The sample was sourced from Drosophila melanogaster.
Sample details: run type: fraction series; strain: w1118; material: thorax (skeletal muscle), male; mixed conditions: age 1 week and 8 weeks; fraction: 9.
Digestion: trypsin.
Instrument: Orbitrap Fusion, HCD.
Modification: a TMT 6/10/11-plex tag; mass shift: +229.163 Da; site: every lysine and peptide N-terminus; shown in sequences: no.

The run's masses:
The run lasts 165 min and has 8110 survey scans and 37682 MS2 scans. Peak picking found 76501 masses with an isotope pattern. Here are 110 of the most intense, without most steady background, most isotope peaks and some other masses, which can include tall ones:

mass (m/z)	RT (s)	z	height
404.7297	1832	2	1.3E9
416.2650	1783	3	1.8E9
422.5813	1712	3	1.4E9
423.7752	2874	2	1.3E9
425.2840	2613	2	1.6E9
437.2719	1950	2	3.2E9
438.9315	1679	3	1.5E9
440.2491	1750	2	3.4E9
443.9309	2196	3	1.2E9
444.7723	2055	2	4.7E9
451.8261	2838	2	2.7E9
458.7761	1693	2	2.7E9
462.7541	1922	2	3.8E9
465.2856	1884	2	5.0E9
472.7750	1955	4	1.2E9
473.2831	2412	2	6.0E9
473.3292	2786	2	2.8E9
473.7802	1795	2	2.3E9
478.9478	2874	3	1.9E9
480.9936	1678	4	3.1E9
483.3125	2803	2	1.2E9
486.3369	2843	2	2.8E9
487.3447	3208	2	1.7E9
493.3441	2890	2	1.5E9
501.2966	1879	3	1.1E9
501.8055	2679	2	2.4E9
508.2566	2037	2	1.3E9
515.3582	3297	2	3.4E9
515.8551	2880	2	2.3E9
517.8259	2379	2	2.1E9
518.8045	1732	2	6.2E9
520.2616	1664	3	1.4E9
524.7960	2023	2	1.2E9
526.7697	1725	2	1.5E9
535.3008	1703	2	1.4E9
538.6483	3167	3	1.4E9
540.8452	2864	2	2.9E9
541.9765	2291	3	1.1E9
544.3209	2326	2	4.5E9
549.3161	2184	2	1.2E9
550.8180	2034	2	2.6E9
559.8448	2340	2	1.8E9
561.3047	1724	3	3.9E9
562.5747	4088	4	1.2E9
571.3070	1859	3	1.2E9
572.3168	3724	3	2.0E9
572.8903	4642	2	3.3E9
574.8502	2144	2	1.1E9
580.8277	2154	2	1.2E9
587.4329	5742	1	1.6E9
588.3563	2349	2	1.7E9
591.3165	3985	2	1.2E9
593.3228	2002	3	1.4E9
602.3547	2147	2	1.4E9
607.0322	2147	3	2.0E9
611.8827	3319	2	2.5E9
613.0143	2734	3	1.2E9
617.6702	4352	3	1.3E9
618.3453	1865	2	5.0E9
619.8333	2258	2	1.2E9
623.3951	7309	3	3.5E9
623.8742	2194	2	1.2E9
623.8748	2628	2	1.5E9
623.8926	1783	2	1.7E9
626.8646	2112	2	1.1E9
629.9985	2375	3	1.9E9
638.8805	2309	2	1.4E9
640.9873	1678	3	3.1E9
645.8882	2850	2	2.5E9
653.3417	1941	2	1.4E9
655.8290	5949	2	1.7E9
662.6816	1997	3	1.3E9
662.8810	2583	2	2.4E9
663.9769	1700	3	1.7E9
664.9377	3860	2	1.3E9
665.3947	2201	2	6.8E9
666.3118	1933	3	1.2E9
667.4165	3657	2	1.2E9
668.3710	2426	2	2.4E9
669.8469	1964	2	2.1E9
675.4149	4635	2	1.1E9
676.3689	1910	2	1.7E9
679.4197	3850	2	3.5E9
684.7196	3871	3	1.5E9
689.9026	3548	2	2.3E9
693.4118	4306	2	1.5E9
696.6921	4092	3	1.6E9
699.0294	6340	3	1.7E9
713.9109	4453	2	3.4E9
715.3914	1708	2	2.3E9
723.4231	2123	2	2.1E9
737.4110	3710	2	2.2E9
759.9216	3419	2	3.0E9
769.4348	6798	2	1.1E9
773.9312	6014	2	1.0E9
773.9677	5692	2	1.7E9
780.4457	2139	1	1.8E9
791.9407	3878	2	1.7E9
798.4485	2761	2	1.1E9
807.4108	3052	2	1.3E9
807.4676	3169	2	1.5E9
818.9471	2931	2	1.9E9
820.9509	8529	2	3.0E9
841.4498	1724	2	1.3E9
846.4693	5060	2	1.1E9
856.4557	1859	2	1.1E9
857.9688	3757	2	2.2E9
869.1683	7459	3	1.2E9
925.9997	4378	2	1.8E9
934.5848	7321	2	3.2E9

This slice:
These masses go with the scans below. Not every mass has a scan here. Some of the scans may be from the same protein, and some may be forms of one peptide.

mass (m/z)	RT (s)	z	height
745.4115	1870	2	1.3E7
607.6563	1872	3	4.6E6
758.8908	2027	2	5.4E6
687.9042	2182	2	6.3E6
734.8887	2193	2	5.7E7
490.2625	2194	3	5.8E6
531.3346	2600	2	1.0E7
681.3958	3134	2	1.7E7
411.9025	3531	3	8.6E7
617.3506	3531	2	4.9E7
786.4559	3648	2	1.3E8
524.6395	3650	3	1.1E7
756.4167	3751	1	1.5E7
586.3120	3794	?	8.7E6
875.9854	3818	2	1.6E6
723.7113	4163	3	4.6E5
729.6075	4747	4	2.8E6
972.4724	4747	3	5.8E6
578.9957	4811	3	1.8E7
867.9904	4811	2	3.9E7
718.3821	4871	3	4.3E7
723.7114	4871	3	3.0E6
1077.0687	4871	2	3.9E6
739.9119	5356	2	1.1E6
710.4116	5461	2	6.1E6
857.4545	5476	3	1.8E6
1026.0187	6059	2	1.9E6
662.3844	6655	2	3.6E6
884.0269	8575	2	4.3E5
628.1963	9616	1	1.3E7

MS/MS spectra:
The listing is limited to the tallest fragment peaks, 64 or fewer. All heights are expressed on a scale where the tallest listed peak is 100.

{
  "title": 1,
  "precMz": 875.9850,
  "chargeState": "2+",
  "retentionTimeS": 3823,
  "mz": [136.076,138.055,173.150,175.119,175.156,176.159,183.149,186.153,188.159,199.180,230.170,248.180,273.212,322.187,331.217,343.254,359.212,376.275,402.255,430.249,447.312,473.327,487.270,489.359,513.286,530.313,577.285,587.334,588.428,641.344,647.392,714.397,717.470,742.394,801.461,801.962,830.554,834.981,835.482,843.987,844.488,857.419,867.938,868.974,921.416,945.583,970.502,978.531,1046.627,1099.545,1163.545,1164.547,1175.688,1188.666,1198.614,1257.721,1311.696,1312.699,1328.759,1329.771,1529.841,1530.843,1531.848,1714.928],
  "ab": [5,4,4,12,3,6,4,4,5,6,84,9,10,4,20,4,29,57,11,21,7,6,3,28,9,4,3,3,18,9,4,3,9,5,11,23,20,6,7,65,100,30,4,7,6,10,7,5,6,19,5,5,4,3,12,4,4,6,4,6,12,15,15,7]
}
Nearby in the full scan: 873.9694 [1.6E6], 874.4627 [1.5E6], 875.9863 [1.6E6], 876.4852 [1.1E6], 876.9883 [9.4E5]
Candidates, best first:
1) EAM(+15.99)QTDLEVLK | 0.99
Source protein: Bruchpilot, isoform N (brp, A0ACD4DAP6)
Marked peaks: 230.170 intact tag | 331.217 a1 | 359.212 b1 | 376.275 y1 | 402.255 a2 | 430.249 b2 | 489.359 y2 | 513.286 b3-CH4SO | 577.285 b3 | 588.428 y3 | 641.344 b4-CH4SO | 717.470 y4 | 742.394 b5-CH4SO | 830.554 y5 | 843.987 p-CH4SO++ | 844.488 p-CH4SO++ M+1 | 857.419 b6-CH4SO | 921.416 b6 | 945.583 y6 | 970.502 b7-CH4SO | 1046.627 y7 | 1099.545 b8-CH4SO | 1163.545 b8 | 1164.547 b8 M+1 | 1198.614 b9-CH4SO | 1257.721 y9-CH4SO | 1311.696 b10-CH4SO | 1328.759 y10-CH4SO | 1329.771 y10-CH4SO M+1

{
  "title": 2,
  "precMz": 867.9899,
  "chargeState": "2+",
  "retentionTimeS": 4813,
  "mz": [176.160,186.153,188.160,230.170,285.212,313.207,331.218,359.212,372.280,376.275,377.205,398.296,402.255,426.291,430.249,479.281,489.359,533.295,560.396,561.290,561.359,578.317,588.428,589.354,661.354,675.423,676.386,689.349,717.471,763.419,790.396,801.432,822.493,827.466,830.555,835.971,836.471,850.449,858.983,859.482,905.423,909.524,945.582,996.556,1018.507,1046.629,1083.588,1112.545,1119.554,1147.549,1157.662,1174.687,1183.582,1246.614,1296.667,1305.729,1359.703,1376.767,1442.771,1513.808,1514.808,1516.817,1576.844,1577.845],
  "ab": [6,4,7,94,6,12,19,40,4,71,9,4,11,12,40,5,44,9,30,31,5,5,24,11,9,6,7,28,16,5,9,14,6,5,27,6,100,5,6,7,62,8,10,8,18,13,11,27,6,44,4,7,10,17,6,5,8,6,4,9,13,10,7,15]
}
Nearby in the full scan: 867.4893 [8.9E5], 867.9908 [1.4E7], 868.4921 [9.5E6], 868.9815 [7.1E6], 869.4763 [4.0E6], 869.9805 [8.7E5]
Compared with scan 1, this peptide measures about 15.99 Da lighter. The peaks in common include that scan's b2, y1, y2, y3, y4, y5, y6 and y7. Shifted by that mass: scan 1's b3 to 561.290, b6 to 905.423, b8 to 1147.549.
Candidates, best first:
1) EAMQTDLEVLK | 0.99
Source protein: Bruchpilot, isoform N (brp, A0ACD4DAP6)
Marked peaks: 230.170 intact tag | 331.218 a1 | 359.212 b1 | 376.275 y1 | 402.255 a2 | 430.249 b2 | 489.359 y2 | 533.295 a3 | 561.290 b3 | 588.428 y3 | 661.354 a4 | 689.349 b4 | 717.471 y4 | 790.396 b5 | 830.555 y5 | 858.983 p-H2O++ | 859.482 p-NH3++ | 905.423 b6 | 945.582 y6 | 1018.507 b7 | 1046.629 y7 | 1119.554 a8 | 1147.549 b8 | 1157.662 y8-NH3 | 1174.687 y8 | 1246.614 b9 | 1305.729 y9 | 1359.703 b10 | 1376.767 y10
Likely also present: M(+15.99)LYSSSFDALK (2+), giving 560.396 y3 | 675.423 y4 | 822.493 y5 | 909.524 y6 | 996.556 y7 | 1083.588 y8

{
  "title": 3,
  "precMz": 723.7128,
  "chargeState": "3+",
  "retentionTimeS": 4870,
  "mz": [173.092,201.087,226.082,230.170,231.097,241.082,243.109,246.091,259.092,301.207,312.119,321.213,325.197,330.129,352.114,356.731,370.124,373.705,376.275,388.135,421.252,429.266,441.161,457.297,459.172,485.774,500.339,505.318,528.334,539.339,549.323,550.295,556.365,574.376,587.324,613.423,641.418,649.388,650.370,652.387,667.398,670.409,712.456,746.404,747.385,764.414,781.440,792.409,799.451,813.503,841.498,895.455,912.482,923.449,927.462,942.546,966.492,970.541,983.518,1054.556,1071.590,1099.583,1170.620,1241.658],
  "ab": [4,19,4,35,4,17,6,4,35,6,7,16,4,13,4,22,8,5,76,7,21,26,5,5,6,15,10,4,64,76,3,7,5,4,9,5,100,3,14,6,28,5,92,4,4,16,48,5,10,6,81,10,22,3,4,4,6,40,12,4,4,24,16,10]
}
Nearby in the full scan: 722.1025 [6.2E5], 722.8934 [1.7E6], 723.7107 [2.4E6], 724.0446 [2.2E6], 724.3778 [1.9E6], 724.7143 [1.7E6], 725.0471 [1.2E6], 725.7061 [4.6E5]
Candidates, best first:
1) AQVLAEEEAAM(+15.99)NQYK | 0.99
Source protein: Phosphatidylinositol-binding clathrin assembly protein LAP (lap, Q9VI75)
Marked peaks: 173.092 AE-CO internal | 201.087 AE internal | 230.170 intact tag | 231.097 EE-CO internal | 241.082 EE-H2O internal | 243.109 NQ internal | 259.092 EE internal | 301.207 b1 | 312.119 AEE-H2O internal | 330.129 AEE internal | 370.124 EEE-H2O internal | 376.275 y1 | 388.135 EEE internal | 429.266 b2 | 459.172 AEEE internal | 500.339 a3 | 528.334 b3 | 539.339 y2 | 613.423 a4 | 641.418 b4 | 649.388 y3-H2O | 650.370 y3-NH3 | 667.398 y3 | 712.456 b5 | 764.414 y4-NH3 | 781.440 y4 | 813.503 a6 | 841.498 b6 | 942.546 a7 | 970.541 b7 | 1071.590 a8 | 1099.583 b8 | 1170.620 b9 | 1241.658 b10

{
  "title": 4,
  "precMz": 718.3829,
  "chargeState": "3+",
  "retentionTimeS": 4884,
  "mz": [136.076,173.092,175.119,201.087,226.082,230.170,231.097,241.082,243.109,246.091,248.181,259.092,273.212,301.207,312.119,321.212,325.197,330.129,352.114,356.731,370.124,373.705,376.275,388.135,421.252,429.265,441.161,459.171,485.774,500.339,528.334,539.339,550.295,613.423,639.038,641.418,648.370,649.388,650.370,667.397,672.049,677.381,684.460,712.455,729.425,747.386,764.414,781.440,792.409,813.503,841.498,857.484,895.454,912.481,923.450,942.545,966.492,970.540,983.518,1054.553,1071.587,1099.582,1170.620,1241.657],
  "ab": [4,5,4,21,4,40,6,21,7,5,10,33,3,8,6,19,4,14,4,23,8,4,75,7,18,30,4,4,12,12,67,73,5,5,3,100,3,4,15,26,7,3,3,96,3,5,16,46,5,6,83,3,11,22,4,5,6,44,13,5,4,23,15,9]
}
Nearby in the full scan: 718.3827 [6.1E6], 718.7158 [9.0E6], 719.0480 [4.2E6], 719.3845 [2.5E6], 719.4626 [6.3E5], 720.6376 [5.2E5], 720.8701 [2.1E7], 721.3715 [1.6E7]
Compared with scan 3, this peptide measures about 15.99 Da lighter. The peaks in common include that scan's b7, b8, b9, b10, y1, y2, y3 and y4.
Candidates, best first:
1) AQVLAEEEAAMNQYK | 0.99
Source protein: Phosphatidylinositol-binding clathrin assembly protein LAP (lap, Q9VI75)
Marked peaks: 136.076 imm Y | 173.092 AE-CO internal | 201.087 AE internal | 230.170 intact tag | 231.097 EE-CO internal | 241.082 EE-H2O internal | 243.109 NQ internal | 246.091 MN internal | 259.092 EE internal | 273.212 a1 | 301.207 b1 | 312.119 AEE-H2O internal | 330.129 AEE internal | 370.124 EEE-H2O internal | 376.275 y1 | 388.135 EEE internal | 429.265 b2 | 459.171 AEEE internal | 500.339 a3 | 528.334 b3 | 539.339 y2 | 613.423 a4 | 641.418 b4 | 649.388 y3-H2O | 650.370 y3-NH3 | 667.397 y3 | 684.460 a5 | 712.455 b5 | 764.414 y4-NH3 | 781.440 y4 | 813.503 a6 | 841.498 b6 | 895.454 y5-NH3 | 912.481 y5 | 942.545 a7 | 966.492 y6-NH3 | 970.540 b7 | 983.518 y6 | 1054.553 y7 | 1071.587 a8 | 1099.582 b8 | 1170.620 b9 | 1241.657 b10

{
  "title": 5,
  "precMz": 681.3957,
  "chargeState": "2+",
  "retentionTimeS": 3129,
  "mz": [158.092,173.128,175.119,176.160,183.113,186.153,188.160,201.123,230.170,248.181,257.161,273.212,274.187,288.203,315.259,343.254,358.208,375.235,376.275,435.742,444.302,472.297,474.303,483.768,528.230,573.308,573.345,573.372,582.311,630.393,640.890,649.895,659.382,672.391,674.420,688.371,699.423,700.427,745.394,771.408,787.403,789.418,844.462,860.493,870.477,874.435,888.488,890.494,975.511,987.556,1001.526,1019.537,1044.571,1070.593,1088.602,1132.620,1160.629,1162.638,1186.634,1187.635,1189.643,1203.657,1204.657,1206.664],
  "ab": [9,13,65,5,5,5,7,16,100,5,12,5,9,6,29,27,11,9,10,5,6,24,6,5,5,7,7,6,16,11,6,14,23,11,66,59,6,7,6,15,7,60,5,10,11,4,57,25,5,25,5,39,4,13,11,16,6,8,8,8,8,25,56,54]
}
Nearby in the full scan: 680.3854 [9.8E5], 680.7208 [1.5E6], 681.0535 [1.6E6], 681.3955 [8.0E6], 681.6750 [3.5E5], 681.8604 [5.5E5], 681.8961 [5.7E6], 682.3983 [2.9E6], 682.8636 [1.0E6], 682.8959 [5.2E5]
Candidates, best first:
1) IETDTVVTVR | 0.99
Source protein: Uncharacterized protein, isoform A (Dmel\CG14881, Q9VEV6)
Marked peaks: 158.092 y1-NH3 | 173.128 TV-CO internal | 175.119 y1 | 183.113 TV-H2O internal | 201.123 TV internal | 230.170 intact tag | 257.161 y2-NH3 | 274.187 y2 | 315.259 a1 | 343.254 b1 | 358.208 y3-NH3 | 375.235 y3 | 444.302 a2 | 472.297 b2 | 474.303 y4 | 573.345 b3 | 573.372 y5 | 672.391 p-H2O++ | 674.420 y6 | 688.371 b4 | 771.408 b5-H2O | 789.418 b5 | 860.493 a6 | 870.477 b6-H2O | 888.488 b6 | 890.494 y8 | 987.556 b7 | 1001.526 y9-H2O | 1019.537 y9 | 1070.593 b8-H2O | 1088.602 b8

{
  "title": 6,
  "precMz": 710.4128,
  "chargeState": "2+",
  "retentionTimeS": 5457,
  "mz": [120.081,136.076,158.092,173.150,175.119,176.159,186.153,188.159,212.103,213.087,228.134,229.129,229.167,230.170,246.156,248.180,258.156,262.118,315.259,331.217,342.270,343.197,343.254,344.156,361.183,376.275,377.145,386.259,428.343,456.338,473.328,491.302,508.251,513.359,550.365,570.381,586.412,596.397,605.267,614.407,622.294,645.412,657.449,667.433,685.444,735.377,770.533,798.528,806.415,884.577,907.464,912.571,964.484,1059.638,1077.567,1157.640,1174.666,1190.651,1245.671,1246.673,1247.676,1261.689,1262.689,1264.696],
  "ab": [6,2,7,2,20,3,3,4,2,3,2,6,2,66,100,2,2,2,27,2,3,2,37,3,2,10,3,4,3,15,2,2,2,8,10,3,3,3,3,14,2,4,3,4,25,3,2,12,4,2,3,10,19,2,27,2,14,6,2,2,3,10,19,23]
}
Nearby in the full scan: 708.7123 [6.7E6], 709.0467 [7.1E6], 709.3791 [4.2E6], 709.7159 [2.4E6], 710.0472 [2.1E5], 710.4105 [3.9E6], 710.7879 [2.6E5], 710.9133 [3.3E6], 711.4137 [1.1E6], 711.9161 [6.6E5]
Candidates, best first:
1) IIGTALNFDAR | 0.99
Source protein: Beta-alanyl-bioamine nonribosomal peptide synthetase ebony (e, Q9VDC6)
Marked peaks: 120.081 imm F | 158.092 y1-NH3 | 175.119 y1 | 228.134 LN internal | 229.129 y2-NH3 | 230.170 intact tag | 246.156 y2 | 262.118 NF internal | 315.259 a1 | 343.197 IGTA internal | 343.254 b1 | 344.156 y3-NH3 | 361.183 y3 | 377.145 NFD internal | 428.343 a2 | 456.338 b2 | 508.251 y4 | 513.359 b3 | 586.412 a4 | 596.397 b4-H2O | 605.267 y5-NH3 | 614.407 b4 | 622.294 y5 | 657.449 a5 | 667.433 b5-H2O | 685.444 b5 | 735.377 y6 | 770.533 a6 | 798.528 b6 | 806.415 y7 | 884.577 a7 | 907.464 y8 | 912.571 b7 | 964.484 y9 | 1059.638 b8 | 1077.567 y10 | 1157.640 b9-NH3 | 1174.666 b9

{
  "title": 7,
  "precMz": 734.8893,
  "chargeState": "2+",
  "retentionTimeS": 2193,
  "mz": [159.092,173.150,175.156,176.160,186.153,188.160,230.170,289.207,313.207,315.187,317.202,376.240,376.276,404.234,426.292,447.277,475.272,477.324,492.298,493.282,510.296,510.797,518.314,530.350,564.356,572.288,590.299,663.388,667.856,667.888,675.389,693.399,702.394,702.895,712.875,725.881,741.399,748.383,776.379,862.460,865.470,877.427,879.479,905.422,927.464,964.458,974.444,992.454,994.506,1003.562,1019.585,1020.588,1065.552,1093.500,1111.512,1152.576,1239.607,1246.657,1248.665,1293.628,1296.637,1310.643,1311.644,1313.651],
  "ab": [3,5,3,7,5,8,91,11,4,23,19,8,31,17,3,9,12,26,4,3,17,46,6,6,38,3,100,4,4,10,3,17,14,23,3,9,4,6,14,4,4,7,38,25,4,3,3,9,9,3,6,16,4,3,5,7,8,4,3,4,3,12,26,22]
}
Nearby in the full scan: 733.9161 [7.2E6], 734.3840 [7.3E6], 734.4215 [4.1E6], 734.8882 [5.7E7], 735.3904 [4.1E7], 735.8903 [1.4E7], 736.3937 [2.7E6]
Candidates, best first:
1) SSADWESTK | 0.99
Source protein: Bruchpilot, isoform N (brp, A0ACD4DAP6)
Marked peaks: 159.092 imm W | 230.170 intact tag | 289.207 a1 | 317.202 b1 | 376.240 a2 | 376.276 y1 | 404.234 b2 | 447.277 a3 | 475.272 b3 | 477.324 y2 | 564.356 y3 | 572.288 b4-H2O | 590.299 b4 | 675.389 y4-H2O | 693.399 y4 | 725.881 p-H2O++ | 748.383 a5 | 776.379 b5 | 862.460 y5-NH3 | 877.427 a6 | 879.479 y5 | 905.422 b6 | 964.458 a7 | 974.444 b7-H2O | 992.454 b7 | 994.506 y6 | 1065.552 y7 | 1093.500 b8 | 1152.576 y8

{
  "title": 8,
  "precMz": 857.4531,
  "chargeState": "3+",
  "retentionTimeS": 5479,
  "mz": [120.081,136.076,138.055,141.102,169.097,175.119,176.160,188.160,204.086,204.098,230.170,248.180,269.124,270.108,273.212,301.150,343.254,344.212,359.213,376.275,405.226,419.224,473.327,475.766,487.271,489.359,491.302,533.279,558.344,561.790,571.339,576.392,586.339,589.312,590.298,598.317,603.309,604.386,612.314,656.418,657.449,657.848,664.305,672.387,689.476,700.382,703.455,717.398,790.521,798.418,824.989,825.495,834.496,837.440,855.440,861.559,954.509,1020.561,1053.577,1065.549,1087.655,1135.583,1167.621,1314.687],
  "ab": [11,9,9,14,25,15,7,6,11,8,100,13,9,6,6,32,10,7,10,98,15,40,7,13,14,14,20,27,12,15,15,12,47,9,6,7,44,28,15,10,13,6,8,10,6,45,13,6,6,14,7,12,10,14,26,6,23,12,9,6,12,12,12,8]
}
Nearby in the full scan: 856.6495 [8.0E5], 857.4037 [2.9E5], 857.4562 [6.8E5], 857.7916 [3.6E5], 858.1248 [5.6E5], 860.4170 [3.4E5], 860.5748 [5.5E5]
Candidates, best first:
1) NLNEHLDGTLVDGEMVLDK | 0.99
Source protein: mRNA-capping enzyme (mRNA-cap, Q9VY44)
Marked peaks: 230.170 intact tag | 344.212 b1 | 376.275 y1 | 419.224 b5++ | 475.766 b6++ | 491.302 y2 | 533.279 b7++ | 561.790 b8++ | 571.339 b3 | 603.309 b9-H2O++ | 604.386 y3 | 612.314 b9++ | 672.387 a4 | 700.382 b4 | 703.455 y4 | 834.496 y5 | 837.440 b5 | 1020.561 y7 | 1065.549 b7 | 1135.583 y8

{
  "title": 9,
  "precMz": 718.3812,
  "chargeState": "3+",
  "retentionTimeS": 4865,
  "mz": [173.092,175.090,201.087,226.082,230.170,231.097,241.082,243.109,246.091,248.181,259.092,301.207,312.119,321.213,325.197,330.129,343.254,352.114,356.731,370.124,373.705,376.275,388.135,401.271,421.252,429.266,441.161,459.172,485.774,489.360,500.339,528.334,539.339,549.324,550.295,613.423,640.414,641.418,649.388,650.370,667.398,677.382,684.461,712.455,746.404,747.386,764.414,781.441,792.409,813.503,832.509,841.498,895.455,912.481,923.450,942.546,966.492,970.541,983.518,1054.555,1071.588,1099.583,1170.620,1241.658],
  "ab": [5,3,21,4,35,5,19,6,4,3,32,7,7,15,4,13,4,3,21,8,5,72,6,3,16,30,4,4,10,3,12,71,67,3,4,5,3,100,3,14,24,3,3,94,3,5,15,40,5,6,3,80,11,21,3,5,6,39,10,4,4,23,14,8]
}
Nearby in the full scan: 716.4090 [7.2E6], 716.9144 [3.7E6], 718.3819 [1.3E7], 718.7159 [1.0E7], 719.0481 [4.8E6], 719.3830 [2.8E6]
The same precursor as scan 4 and at about the same time. Shared peaks include scan 4's b10, y1, y2, y3, y4, y5, y6 and y7.
Candidates, best first:
1) AQVLAEEEAAMNQYK | 0.99
Source protein: Phosphatidylinositol-binding clathrin assembly protein LAP (lap, Q9VI75)
Marked peaks: 173.092 AE-CO internal | 201.087 AE internal | 230.170 intact tag | 231.097 EE-CO internal | 241.082 EE-H2O internal | 243.109 NQ internal | 246.091 MN internal | 259.092 EE internal | 301.207 b1 | 312.119 AEE-H2O internal | 330.129 AEE internal | 370.124 EEE-H2O internal | 376.275 y1 | 388.135 EEE internal | 401.271 a2 | 429.266 b2 | 459.172 AEEE internal | 500.339 a3 | 528.334 b3 | 539.339 y2 | 613.423 a4 | 641.418 b4 | 649.388 y3-H2O | 650.370 y3-NH3 | 667.398 y3 | 684.461 a5 | 712.455 b5 | 764.414 y4-NH3 | 781.441 y4 | 813.503 a6 | 841.498 b6 | 895.455 y5-NH3 | 912.481 y5 | 942.546 a7 | 966.492 y6-NH3 | 970.541 b7 | 983.518 y6 | 1054.555 y7 | 1071.588 a8 | 1099.583 b8 | 1170.620 b9 | 1241.658 b10

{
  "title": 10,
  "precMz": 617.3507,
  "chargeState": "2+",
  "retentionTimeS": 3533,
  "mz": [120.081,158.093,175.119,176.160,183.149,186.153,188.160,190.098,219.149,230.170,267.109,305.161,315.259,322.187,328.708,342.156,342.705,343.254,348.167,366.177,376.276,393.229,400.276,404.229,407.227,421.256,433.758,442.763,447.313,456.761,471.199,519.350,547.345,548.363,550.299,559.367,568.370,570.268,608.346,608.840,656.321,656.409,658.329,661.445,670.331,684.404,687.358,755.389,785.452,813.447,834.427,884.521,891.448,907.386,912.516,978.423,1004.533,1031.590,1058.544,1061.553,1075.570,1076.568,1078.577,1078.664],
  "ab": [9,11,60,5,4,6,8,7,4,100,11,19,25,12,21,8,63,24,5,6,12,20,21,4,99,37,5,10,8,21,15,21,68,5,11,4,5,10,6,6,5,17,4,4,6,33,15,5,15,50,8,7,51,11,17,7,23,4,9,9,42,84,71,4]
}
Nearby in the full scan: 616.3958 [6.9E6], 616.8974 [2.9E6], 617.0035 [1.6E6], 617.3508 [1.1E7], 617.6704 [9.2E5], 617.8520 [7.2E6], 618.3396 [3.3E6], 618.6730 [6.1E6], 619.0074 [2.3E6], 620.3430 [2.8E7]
Candidates, best first:
1) LGFHEVFR | 0.99
Source protein: Arylalkylamine N-acetyltransferase 1 (speck, Q94521)
Marked peaks: 120.081 imm F | 158.093 y1-NH3 | 175.119 y1 | 230.170 intact tag | 267.109 HE internal | 305.161 y2-NH3 | 315.259 a1 | 322.187 y2 | 342.156 GFH internal | 342.705 b4++ | 343.254 b1 | 348.167 HEV-H2O internal | 366.177 HEV internal | 400.276 b2 | 404.229 y3-NH3 | 407.227 b5++ | 421.256 y3 | 456.761 b6++ | 471.199 GFHE internal | 519.350 a3 | 547.345 b3 | 550.299 y4 | 608.346 p-H2O++ | 608.840 p-NH3++ | 656.409 a4 | 670.331 y5-NH3 | 684.404 b4 | 687.358 y5 | 785.452 a5 | 813.447 b5 | 834.427 y6 | 884.521 a6 | 891.448 y7 | 912.516 b6

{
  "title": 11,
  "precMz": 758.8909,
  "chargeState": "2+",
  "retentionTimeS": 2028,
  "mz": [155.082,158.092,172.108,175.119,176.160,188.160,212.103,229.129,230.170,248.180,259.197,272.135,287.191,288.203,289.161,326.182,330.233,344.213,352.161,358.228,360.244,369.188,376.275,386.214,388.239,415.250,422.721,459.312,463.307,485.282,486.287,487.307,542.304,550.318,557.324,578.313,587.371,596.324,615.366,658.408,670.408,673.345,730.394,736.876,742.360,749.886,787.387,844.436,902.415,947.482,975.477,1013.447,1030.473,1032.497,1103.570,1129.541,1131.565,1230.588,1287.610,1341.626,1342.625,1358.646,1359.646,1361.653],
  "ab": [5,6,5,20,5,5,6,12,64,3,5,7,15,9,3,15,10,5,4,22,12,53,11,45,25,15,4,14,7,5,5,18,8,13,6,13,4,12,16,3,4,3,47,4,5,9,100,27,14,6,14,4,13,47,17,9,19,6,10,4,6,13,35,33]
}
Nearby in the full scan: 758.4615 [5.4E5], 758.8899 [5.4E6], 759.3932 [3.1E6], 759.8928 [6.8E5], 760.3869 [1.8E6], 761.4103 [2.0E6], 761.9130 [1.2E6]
Candidates, best first:
1) GTVQDGGMGVPGGR | 0.99
Source protein: Phosphatidylinositol-binding clathrin assembly protein LAP (lap, Q9VI75)
Marked peaks: 155.082 PG internal | 158.092 y1-NH3 | 175.119 y1 | 212.103 PGG internal | 230.170 intact tag | 259.197 a1 | 272.135 y3-NH3 | 287.191 b1 | 289.161 y3 | 360.244 a2 | 369.188 y4-NH3 | 386.214 y4 | 388.239 b2 | 459.312 a3 | 485.282 y5 | 487.307 b3 | 542.304 y6 | 587.371 a4 | 615.366 b4 | 673.345 y7 | 730.394 b5 | 749.886 p-H2O++ | 787.387 y9 | 844.436 b7 | 902.415 y10 | 947.482 a8 | 975.477 b8 | 1013.447 y11-NH3 | 1030.473 y11 | 1032.497 b9 | 1103.570 a10 | 1129.541 y12 | 1131.565 b10 | 1230.588 y13

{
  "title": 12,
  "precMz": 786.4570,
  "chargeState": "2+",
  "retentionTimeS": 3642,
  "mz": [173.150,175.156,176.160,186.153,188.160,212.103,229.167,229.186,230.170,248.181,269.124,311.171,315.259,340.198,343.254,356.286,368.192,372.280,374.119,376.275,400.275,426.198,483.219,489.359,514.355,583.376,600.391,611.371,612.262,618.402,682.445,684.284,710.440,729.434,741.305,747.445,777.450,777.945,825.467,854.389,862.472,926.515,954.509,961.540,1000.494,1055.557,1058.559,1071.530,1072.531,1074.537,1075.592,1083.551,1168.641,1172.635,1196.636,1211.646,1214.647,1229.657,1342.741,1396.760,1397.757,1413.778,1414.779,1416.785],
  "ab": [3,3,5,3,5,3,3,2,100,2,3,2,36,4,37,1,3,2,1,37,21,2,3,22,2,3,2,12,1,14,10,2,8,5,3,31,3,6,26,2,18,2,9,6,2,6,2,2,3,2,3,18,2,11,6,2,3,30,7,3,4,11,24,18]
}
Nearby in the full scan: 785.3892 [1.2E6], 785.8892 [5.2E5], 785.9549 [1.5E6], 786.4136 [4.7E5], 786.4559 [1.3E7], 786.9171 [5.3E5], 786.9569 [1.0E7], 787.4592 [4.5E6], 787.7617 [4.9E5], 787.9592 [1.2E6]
Candidates, best first:
1) IGPNVDEEIK | 0.99
Source protein: RE31492p (vari, Q8SXI6)
Marked peaks: 212.103 PN internal | 230.170 intact tag | 269.124 GPN internal | 311.171 PNV internal | 315.259 a1 | 343.254 b1 | 368.192 GPNV internal | 372.280 a2 | 374.119 DEE internal | 376.275 y1 | 400.275 b2 | 426.198 PNVD internal | 489.359 y2 | 583.376 a4 | 600.391 y3-H2O | 611.371 b4 | 618.402 y3 | 682.445 a5 | 684.284 PNVDEE internal | 710.440 b5 | 729.434 y4-H2O | 747.445 y4 | 777.450 p-H2O++ | 777.945 p-NH3++ | 825.467 b6 | 862.472 y5 | 926.515 a7 | 954.509 b7 | 961.540 y6 | 1055.557 a8 | 1058.559 y7-NH3 | 1075.592 y7 | 1083.551 b8 | 1168.641 a9 | 1172.635 y8 | 1196.636 b9 | 1211.646 y9-H2O | 1229.657 y9

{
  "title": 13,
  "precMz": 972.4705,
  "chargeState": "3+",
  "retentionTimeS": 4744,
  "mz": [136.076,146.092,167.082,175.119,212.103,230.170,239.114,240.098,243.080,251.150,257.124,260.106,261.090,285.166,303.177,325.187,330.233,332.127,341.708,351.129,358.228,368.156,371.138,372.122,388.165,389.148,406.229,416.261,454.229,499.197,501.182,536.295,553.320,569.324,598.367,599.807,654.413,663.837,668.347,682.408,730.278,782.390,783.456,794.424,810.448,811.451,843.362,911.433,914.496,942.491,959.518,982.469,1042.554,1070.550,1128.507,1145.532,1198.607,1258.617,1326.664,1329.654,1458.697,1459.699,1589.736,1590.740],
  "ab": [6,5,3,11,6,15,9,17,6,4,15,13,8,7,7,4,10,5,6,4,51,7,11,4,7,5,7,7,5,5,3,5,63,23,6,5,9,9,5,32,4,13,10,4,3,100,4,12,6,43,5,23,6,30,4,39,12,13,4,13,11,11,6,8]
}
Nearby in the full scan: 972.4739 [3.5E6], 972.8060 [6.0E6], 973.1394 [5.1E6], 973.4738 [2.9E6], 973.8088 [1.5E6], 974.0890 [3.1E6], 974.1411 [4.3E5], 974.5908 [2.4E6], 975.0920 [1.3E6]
Candidates, best first:
1) QPNLEMQQQMEAIYAENDHLQR | 0.99
Source protein: Bruchpilot, isoform N (brp, A0ACD4DAP6)
Marked peaks: 136.076 imm Y | 175.119 y1 | 212.103 PN internal | 230.170 intact tag | 243.080 EM-H2O internal | 251.150 HL internal | 257.124 QQ internal | 260.106 MQ internal | 261.090 EM internal | 285.166 y2-H2O | 303.177 y2 | 325.187 PNL internal | 330.233 a1 | 332.127 MEA internal | 358.228 b1 | 371.138 EMQ-H2O internal | 388.165 MQQ internal | 389.148 EMQ internal | 416.261 y3 | 454.229 PNLE internal | 536.295 y4-NH3 | 553.320 y4 | 569.324 b3 | 654.413 a4 | 668.347 y5 | 682.408 b4 | 782.390 y6 | 783.456 a5 | 794.424 b5-NH3 | 811.451 b5 | 911.433 y7 | 914.496 a6 | 942.491 b6 | 982.469 y8 | 1042.554 a7 | 1070.550 b7 | 1128.507 y9-NH3 | 1145.532 y9 | 1198.607 b8 | 1258.617 y10 | 1326.664 b9 | 1329.654 y11 | 1458.697 y12 | 1459.699 y12 M+1 | 1589.736 y13 | 1590.740 y13 M+1

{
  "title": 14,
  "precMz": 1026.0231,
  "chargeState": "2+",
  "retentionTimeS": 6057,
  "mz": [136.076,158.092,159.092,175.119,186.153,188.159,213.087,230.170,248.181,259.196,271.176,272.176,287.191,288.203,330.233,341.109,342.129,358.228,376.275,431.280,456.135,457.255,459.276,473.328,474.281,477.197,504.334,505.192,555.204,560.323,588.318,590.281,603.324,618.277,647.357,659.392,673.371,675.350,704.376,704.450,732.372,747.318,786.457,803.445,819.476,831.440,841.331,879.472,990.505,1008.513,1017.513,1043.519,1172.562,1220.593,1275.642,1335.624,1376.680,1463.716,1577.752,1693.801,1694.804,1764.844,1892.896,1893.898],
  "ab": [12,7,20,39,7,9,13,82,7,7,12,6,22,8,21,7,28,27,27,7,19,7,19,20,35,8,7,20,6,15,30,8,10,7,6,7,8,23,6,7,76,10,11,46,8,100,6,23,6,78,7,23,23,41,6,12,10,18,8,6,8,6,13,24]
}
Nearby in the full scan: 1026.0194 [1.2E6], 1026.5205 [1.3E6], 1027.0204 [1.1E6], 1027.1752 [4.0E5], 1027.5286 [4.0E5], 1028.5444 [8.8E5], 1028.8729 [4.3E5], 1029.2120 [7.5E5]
Candidates, best first:
1) GATESGVPDEYIEWLR | 0.99
Source protein: Gamma-glutamylcyclotransferase (Dmel\CG32196, Q8IQT0)
Marked peaks: 136.076 imm Y | 158.092 y1-NH3 | 159.092 imm W | 175.119 y1 | 213.087 PD internal | 230.170 intact tag | 259.196 a1 | 271.176 y2-NH3 | 287.191 b1 | 288.203 y2 | 330.233 a2 | 342.129 PDE internal | 358.228 b2 | 431.280 a3 | 457.255 y3-NH3 | 459.276 b3 | 474.281 y3 | 505.192 PDEY internal | 560.323 a4 | 588.318 b4 | 603.324 y4 | 618.277 PDEYI internal | 647.357 a5 | 675.350 b5 | 704.376 a6 | 732.372 b6 | 747.318 PDEYIE internal | 803.445 a7 | 831.440 b7 | 879.472 y6 | 990.505 y7-H2O | 1008.513 y7 | 1043.519 b9 | 1172.562 b10 | 1220.593 y9 | 1335.624 b11 | 1376.680 y11 | 1463.716 y12 | 1577.752 b13 | 1693.801 y14 | 1694.804 y14 M+1 | 1764.844 y15

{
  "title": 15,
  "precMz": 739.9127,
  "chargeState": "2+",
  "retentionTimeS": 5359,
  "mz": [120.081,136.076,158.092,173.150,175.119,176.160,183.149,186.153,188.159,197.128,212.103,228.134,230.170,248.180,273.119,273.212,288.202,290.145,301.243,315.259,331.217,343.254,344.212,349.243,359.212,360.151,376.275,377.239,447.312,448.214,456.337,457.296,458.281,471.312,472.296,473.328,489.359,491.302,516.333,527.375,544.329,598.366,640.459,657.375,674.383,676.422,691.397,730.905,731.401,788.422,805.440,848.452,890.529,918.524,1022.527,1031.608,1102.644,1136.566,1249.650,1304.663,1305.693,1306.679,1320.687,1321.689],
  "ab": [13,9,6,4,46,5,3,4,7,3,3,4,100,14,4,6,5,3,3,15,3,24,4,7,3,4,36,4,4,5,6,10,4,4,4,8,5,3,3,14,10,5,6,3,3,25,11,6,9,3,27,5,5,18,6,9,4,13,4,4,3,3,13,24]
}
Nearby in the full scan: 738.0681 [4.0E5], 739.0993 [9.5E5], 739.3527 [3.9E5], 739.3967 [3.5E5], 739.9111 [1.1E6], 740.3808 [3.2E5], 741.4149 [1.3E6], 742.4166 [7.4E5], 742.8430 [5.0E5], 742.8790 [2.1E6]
Candidates, best first:
1) LNSFNLLASDR | 0.99
Source protein: Polypeptide N-acetylgalactosaminyltransferase 3 (Pgant3, Q9Y117)
Marked peaks: 120.081 imm F | 158.092 y1-NH3 | 175.119 y1 | 230.170 intact tag | 273.119 y2-NH3 | 290.145 y2 | 315.259 a1 | 343.254 b1 | 360.151 y3-NH3 | 448.214 y4 | 457.296 b2 | 516.333 a3 | 544.329 b3 | 674.383 y6 | 691.397 b4 | 730.905 p-H2O++ | 731.401 p-NH3++ | 788.422 y7 | 805.440 b5 | 890.529 a6 | 918.524 b6 | 1022.527 y9 | 1031.608 b7 | 1102.644 b8 | 1136.566 y10

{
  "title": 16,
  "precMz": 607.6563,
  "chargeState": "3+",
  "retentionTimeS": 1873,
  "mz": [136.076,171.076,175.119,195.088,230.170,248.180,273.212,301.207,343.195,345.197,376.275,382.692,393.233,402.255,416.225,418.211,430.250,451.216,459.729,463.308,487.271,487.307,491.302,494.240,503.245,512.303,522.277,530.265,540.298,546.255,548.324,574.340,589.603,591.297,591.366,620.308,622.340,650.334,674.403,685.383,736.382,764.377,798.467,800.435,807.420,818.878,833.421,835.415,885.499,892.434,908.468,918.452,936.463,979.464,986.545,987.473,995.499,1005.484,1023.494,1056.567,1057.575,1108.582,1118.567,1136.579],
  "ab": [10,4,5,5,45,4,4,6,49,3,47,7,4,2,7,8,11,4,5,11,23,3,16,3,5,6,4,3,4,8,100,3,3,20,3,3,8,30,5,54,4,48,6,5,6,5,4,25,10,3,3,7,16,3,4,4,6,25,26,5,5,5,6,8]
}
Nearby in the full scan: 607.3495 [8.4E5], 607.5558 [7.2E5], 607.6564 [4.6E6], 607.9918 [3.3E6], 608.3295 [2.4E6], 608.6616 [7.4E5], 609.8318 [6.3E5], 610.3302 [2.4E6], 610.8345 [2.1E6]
Candidates, best first:
1) AEGYNATSIHGDK | 0.99
Source protein: RNA helicase (mahe, Q9W3M7)
Marked peaks: 136.076 imm Y | 195.088 HG internal | 230.170 intact tag | 273.212 a1 | 301.207 b1 | 343.195 y4++ | 376.275 y1 | 402.255 a2 | 430.250 b2 | 487.271 b3 | 491.302 y2 | 548.324 y3 | 622.340 a4 | 650.334 b4 | 685.383 y4 | 736.382 a5 | 764.377 b5 | 798.467 y5 | 807.420 a6 | 835.415 b6 | 885.499 y6 | 908.468 a7 | 918.452 b7-H2O | 936.463 b7 | 986.545 y7 | 995.499 a8 | 1005.484 b8-H2O | 1023.494 b8 | 1057.575 y8 | 1108.582 a9 | 1118.567 b9-H2O | 1136.579 b9

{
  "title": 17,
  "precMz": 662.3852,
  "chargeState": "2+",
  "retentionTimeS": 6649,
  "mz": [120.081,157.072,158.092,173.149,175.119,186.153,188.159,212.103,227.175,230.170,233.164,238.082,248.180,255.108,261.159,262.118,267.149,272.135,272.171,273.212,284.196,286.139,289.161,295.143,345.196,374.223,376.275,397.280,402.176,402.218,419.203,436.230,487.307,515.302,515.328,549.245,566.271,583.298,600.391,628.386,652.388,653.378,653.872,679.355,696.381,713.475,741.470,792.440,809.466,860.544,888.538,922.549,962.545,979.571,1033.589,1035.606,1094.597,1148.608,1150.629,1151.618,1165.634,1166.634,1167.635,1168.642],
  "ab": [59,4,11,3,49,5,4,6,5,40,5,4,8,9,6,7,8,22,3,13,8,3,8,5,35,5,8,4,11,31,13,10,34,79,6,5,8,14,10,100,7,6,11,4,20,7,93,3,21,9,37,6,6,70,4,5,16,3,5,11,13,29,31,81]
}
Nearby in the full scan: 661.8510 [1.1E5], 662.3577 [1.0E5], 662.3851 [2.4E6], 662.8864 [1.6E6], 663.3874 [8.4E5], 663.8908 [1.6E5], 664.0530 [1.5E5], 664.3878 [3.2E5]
Candidates, best first:
1) DGIILFFNR | 0.99
Source protein: Small ribosomal subunit protein uS2m (mRpS2, Q8MSS7)
Marked peaks: 120.081 imm F | 158.092 y1-NH3 | 175.119 y1 | 227.175 II internal | 230.170 intact tag | 233.164 LF-CO internal | 261.159 LF internal | 262.118 FN internal | 267.149 FF-CO internal | 272.135 y2-NH3 | 284.196 GII internal | 289.161 y2 | 295.143 FF internal | 345.196 b1 | 374.223 a2 | 397.280 GIIL internal | 402.218 b2 | 419.203 y3-NH3 | 436.230 y3 | 487.307 a3 | 515.302 b3 | 566.271 y4-NH3 | 583.298 y4 | 600.391 a4 | 628.386 b4 | 653.378 p-H2O++ | 653.872 p-NH3++ | 679.355 y5-NH3 | 696.381 y5 | 713.475 a5 | 741.470 b5 | 792.440 y6-NH3 | 809.466 y6 | 860.544 a6 | 888.538 b6 | 922.549 y7 | 962.545 y8-NH3 | 979.571 y8 | 1035.606 b7

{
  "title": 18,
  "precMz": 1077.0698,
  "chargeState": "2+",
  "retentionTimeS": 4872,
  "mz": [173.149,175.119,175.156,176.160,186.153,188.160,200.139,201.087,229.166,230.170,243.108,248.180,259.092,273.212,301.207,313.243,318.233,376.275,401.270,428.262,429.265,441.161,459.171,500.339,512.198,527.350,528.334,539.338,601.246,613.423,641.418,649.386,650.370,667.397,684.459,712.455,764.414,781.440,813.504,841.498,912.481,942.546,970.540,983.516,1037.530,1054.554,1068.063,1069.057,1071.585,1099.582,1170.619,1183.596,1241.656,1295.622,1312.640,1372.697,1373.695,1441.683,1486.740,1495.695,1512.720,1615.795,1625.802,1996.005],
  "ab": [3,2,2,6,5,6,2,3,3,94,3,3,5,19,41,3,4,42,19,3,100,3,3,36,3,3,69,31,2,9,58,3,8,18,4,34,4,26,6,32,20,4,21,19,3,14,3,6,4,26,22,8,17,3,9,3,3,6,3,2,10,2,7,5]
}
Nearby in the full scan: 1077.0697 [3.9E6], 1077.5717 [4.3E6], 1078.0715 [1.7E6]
The same neutral mass as scan 4, in a different charge state and at about the same time. Shared peaks include that scan's b10, y1, y2, y3, y4, y5, y6 and y7.
Candidates, best first:
1) AQVLAEEEAAMNQYK | 0.99
Source protein: Phosphatidylinositol-binding clathrin assembly protein LAP (lap, Q9VI75)
Marked peaks: 201.087 AE internal | 230.170 intact tag | 243.108 NQ internal | 259.092 EE internal | 273.212 a1 | 301.207 b1 | 376.275 y1 | 401.270 a2 | 429.265 b2 | 459.171 AEEE internal | 500.339 a3 | 528.334 b3 | 539.338 y2 | 613.423 a4 | 641.418 b4 | 649.386 y3-H2O | 650.370 y3-NH3 | 667.397 y3 | 684.459 a5 | 712.455 b5 | 764.414 y4-NH3 | 781.440 y4 | 813.504 a6 | 841.498 b6 | 912.481 y5 | 942.546 a7 | 970.540 b7 | 983.516 y6 | 1037.530 y7-NH3 | 1054.554 y7 | 1068.063 p-H2O++ | 1071.585 a8 | 1099.582 b8 | 1170.619 b9 | 1183.596 y8 | 1241.656 b10 | 1295.622 y9-NH3 | 1312.640 y9 | 1372.697 b11 | 1373.695 b11 M+1 | 1441.683 y10 | 1486.740 b12 | 1495.695 y11-NH3 | 1512.720 y11 | 1625.802 y12

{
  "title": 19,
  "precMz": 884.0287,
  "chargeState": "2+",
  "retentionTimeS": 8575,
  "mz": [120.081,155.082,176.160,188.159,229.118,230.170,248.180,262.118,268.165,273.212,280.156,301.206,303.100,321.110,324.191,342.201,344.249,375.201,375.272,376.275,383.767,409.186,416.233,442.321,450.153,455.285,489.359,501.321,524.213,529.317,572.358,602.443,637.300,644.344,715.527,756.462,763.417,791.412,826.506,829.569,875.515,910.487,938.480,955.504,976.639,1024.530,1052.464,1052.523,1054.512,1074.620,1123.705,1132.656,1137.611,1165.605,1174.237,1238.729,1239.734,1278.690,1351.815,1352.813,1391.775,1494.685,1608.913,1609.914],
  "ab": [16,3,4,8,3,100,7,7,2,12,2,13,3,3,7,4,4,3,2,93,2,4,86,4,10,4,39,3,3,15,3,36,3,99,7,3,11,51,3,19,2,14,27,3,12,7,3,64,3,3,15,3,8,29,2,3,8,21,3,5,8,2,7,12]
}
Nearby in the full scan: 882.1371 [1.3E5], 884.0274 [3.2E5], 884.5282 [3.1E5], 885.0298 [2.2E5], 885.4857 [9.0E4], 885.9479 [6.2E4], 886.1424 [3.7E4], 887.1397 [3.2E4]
Candidates, best first:
1) ADIDFFNILIK | 0.99
Source protein: RE45108p (Dmel\CG4611, Q9VRJ7)
Marked peaks: 120.081 imm F | 229.118 DI internal | 230.170 intact tag | 262.118 FN internal | 273.212 a1 | 301.206 b1 | 375.201 FNI internal | 376.275 y1 | 409.186 FFN internal | 416.233 b2 | 489.359 y2 | 501.321 a3 | 524.213 DFFN internal | 529.317 b3 | 602.443 y3 | 644.344 b4 | 715.527 y4 | 763.417 a5 | 791.412 b5 | 829.569 y5 | 875.515 p-NH3++ | 910.487 a6 | 938.480 b6 | 976.639 y6 | 1024.530 a7 | 1052.523 b7 | 1123.705 y7 | 1137.611 a8 | 1165.605 b8 | 1238.729 y8 | 1278.690 b9 | 1351.815 y9 | 1391.775 b10

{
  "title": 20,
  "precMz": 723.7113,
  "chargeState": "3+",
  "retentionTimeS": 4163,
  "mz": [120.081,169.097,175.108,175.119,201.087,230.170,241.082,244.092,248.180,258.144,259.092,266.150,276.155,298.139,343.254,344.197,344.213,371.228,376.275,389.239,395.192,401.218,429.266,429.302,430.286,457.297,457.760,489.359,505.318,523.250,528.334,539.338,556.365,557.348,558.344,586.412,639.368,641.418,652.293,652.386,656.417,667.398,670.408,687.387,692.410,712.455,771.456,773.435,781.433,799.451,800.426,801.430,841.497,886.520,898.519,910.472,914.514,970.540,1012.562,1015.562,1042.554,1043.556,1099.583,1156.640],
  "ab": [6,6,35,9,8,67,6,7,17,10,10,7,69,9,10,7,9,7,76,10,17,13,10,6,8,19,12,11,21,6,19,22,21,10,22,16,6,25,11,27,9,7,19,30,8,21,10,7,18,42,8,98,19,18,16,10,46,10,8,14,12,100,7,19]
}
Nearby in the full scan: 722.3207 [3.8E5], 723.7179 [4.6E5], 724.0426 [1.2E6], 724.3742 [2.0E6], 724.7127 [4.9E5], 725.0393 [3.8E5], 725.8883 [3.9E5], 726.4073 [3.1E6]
Same precursor as scan 3, but 12 min earlier. Shared peaks include that scan's b5, b6, b7, b8, y1, y2, y3 and y4.
Candidates, best first:
1) AQVLAEEEAAM(+15.99)NQYK | 0.99
Source protein: Phosphatidylinositol-binding clathrin assembly protein LAP (lap, Q9VI75)
Marked peaks: 230.170 intact tag | 376.275 y1 | 429.266 b2 | 528.334 b3 | 539.338 y2 | 641.418 b4 | 667.398 y3 | 712.455 b5 | 781.433 y4 | 841.497 b6 | 970.540 b7 | 1099.583 b8

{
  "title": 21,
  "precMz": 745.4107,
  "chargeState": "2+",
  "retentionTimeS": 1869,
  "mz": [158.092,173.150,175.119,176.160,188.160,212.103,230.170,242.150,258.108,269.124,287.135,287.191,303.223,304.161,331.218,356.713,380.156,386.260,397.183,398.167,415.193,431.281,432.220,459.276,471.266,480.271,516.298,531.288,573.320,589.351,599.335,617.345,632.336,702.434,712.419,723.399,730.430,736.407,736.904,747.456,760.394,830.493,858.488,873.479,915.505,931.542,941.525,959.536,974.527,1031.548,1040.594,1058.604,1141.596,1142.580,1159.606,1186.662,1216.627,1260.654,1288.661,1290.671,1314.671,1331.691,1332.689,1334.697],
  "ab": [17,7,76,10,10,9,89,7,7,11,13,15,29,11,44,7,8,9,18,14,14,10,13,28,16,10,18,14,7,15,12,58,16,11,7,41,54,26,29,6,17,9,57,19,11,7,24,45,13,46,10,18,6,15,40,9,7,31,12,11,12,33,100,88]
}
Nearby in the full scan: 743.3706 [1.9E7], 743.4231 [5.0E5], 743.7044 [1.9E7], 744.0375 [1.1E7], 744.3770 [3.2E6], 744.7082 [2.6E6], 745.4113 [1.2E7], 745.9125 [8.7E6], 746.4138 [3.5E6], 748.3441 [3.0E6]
Candidates, best first:
1) TQGTLQTVQER | 0.99
Source protein: Bruchpilot, isoform N (brp, A0ACD4DAP6)
Marked peaks: 158.092 y1-NH3 | 175.119 y1 | 230.170 intact tag | 242.150 LQ internal | 258.108 QE internal | 287.135 y2-NH3 | 303.223 a1 | 304.161 y2 | 331.218 b1 | 415.193 y3-NH3 | 431.281 a2 | 432.220 y3 | 459.276 b2 | 516.298 b3 | 531.288 y4 | 589.351 a4 | 599.335 b4-H2O | 617.345 b4 | 632.336 y5 | 702.434 a5 | 712.419 b5-H2O | 730.430 b5 | 736.407 p-H2O++ | 736.904 p-NH3++ | 760.394 y6 | 830.493 a6 | 858.488 b6 | 873.479 y7 | 931.542 a7 | 941.525 b7-H2O | 959.536 b7 | 974.527 y8 | 1031.548 y9 | 1040.594 b8-H2O | 1058.604 b8 | 1141.596 y10-H2O | 1142.580 y10-NH3 | 1159.606 y10 | 1186.662 b9

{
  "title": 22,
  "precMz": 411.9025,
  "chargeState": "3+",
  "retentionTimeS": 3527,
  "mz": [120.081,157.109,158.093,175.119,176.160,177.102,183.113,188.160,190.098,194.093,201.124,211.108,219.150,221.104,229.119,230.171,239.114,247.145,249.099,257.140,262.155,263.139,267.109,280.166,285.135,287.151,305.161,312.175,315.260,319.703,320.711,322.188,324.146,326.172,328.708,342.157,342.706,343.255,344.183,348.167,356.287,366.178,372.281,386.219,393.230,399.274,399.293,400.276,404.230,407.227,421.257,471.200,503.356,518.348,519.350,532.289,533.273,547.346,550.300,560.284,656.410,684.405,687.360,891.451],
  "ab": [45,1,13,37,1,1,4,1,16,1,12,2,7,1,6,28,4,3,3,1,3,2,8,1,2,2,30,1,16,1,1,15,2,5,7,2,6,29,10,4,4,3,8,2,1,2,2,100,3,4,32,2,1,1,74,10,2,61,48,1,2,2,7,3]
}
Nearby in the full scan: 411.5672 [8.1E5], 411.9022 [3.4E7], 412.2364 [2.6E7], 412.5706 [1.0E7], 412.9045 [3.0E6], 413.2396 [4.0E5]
Same neutral mass as scan 10, at another charge and at about the same time. The peaks in common include scan 10's b4++, b5++, y1, y2, y3, y4, y5 and y7.
Candidates, best first:
1) LGFHEVFR | 0.99
Source protein: Arylalkylamine N-acetyltransferase 1 (speck, Q94521)
Marked peaks: 120.081 imm F | 157.109 y1-H2O | 158.093 y1-NH3 | 175.119 y1 | 201.124 EV-CO internal | 211.108 EV-H2O internal | 219.150 VF-CO internal | 229.119 EV internal | 230.171 intact tag | 239.114 HE-CO internal | 247.145 VF internal | 249.099 HE-H2O internal | 257.140 FH-CO internal | 267.109 HE internal | 285.135 FH internal | 305.161 y2-NH3 | 315.260 a1 | 322.188 y2 | 342.157 GFH internal | 342.706 b4++ | 343.255 b1 | 344.183 y5++ | 348.167 HEV-H2O internal | 366.178 HEV internal | 372.281 a2 | 400.276 b2 | 404.230 y3-NH3 | 407.227 b5++ | 421.257 y3 | 471.200 GFHE internal | 519.350 a3 | 532.289 y4-H2O | 533.273 y4-NH3 | 547.346 b3 | 550.300 y4 | 656.410 a4 | 684.405 b4 | 687.360 y5 | 891.451 y7

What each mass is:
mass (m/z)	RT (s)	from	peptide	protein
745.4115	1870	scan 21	TQGTLQTVQER	brp
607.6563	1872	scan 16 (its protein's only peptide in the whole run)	AEGYNATSIHGDK	mahe (rests on one peptide)
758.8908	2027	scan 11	GTVQDGGMGVPGGR	lap
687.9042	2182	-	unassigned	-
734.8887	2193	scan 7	SSADWESTK	brp
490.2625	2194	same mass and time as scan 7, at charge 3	SSADWESTK	brp
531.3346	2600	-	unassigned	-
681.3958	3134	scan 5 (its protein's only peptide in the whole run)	IETDTVVTVR	Uncharacterized protein, isoform A (Q9VEV6) (rests on one peptide)
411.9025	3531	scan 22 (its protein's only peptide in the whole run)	LGFHEVFR	speck (rests on one peptide)
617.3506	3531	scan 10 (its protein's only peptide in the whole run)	LGFHEVFR	speck (rests on one peptide)
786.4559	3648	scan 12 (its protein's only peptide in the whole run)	IGPNVDEEIK	vari (rests on one peptide)
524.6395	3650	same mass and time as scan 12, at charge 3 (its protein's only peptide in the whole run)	IGPNVDEEIK	vari (rests on one peptide)
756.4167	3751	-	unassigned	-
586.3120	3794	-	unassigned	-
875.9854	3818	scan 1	EAM(+15.99)QTDLEVLK	brp
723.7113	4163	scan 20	AQVLAEEEAAM(+15.99)NQYK	lap
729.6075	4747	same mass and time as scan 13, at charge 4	QPNLEMQQQMEAIYAENDHLQR	brp
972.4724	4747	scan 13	QPNLEMQQQMEAIYAENDHLQR	brp
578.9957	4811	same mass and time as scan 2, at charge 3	EAMQTDLEVLK	brp
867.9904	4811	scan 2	EAMQTDLEVLK	brp
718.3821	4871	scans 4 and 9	AQVLAEEEAAMNQYK	lap
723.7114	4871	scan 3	AQVLAEEEAAM(+15.99)NQYK	lap
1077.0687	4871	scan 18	AQVLAEEEAAMNQYK	lap
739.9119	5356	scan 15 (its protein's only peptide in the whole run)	LNSFNLLASDR	Pgant3 (rests on one peptide)
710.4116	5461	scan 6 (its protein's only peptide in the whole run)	IIGTALNFDAR	e (rests on one peptide)
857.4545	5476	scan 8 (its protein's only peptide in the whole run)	NLNEHLDGTLVDGEMVLDK	mRNA-cap (rests on one peptide)
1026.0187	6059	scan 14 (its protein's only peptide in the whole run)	GATESGVPDEYIEWLR	Gamma-glutamylcyclotransferase (Q8IQT0) (rests on one peptide)
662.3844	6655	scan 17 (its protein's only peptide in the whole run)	DGIILFFNR	mRpS2 (rests on one peptide)
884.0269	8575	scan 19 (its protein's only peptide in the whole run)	ADIDFFNILIK	RE45108p (Q9VRJ7) (rests on one peptide)
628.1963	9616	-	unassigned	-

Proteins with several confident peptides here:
- Scans 1, 2, 7, 13 and 21: 4 peptides of Bruchpilot, isoform N (brp, A0ACD4DAP6). These scans cover residues 248-269, 857-867, 1028-1036 and 1321-1331 of its 2243 residues.
- Scans 3, 4, 9, 11, 18 and 20: 2 peptides of Phosphatidylinositol-binding clathrin assembly protein LAP (lap, Q9VI75). These scans cover residues 115-128 and 339-353 of its 468 residues.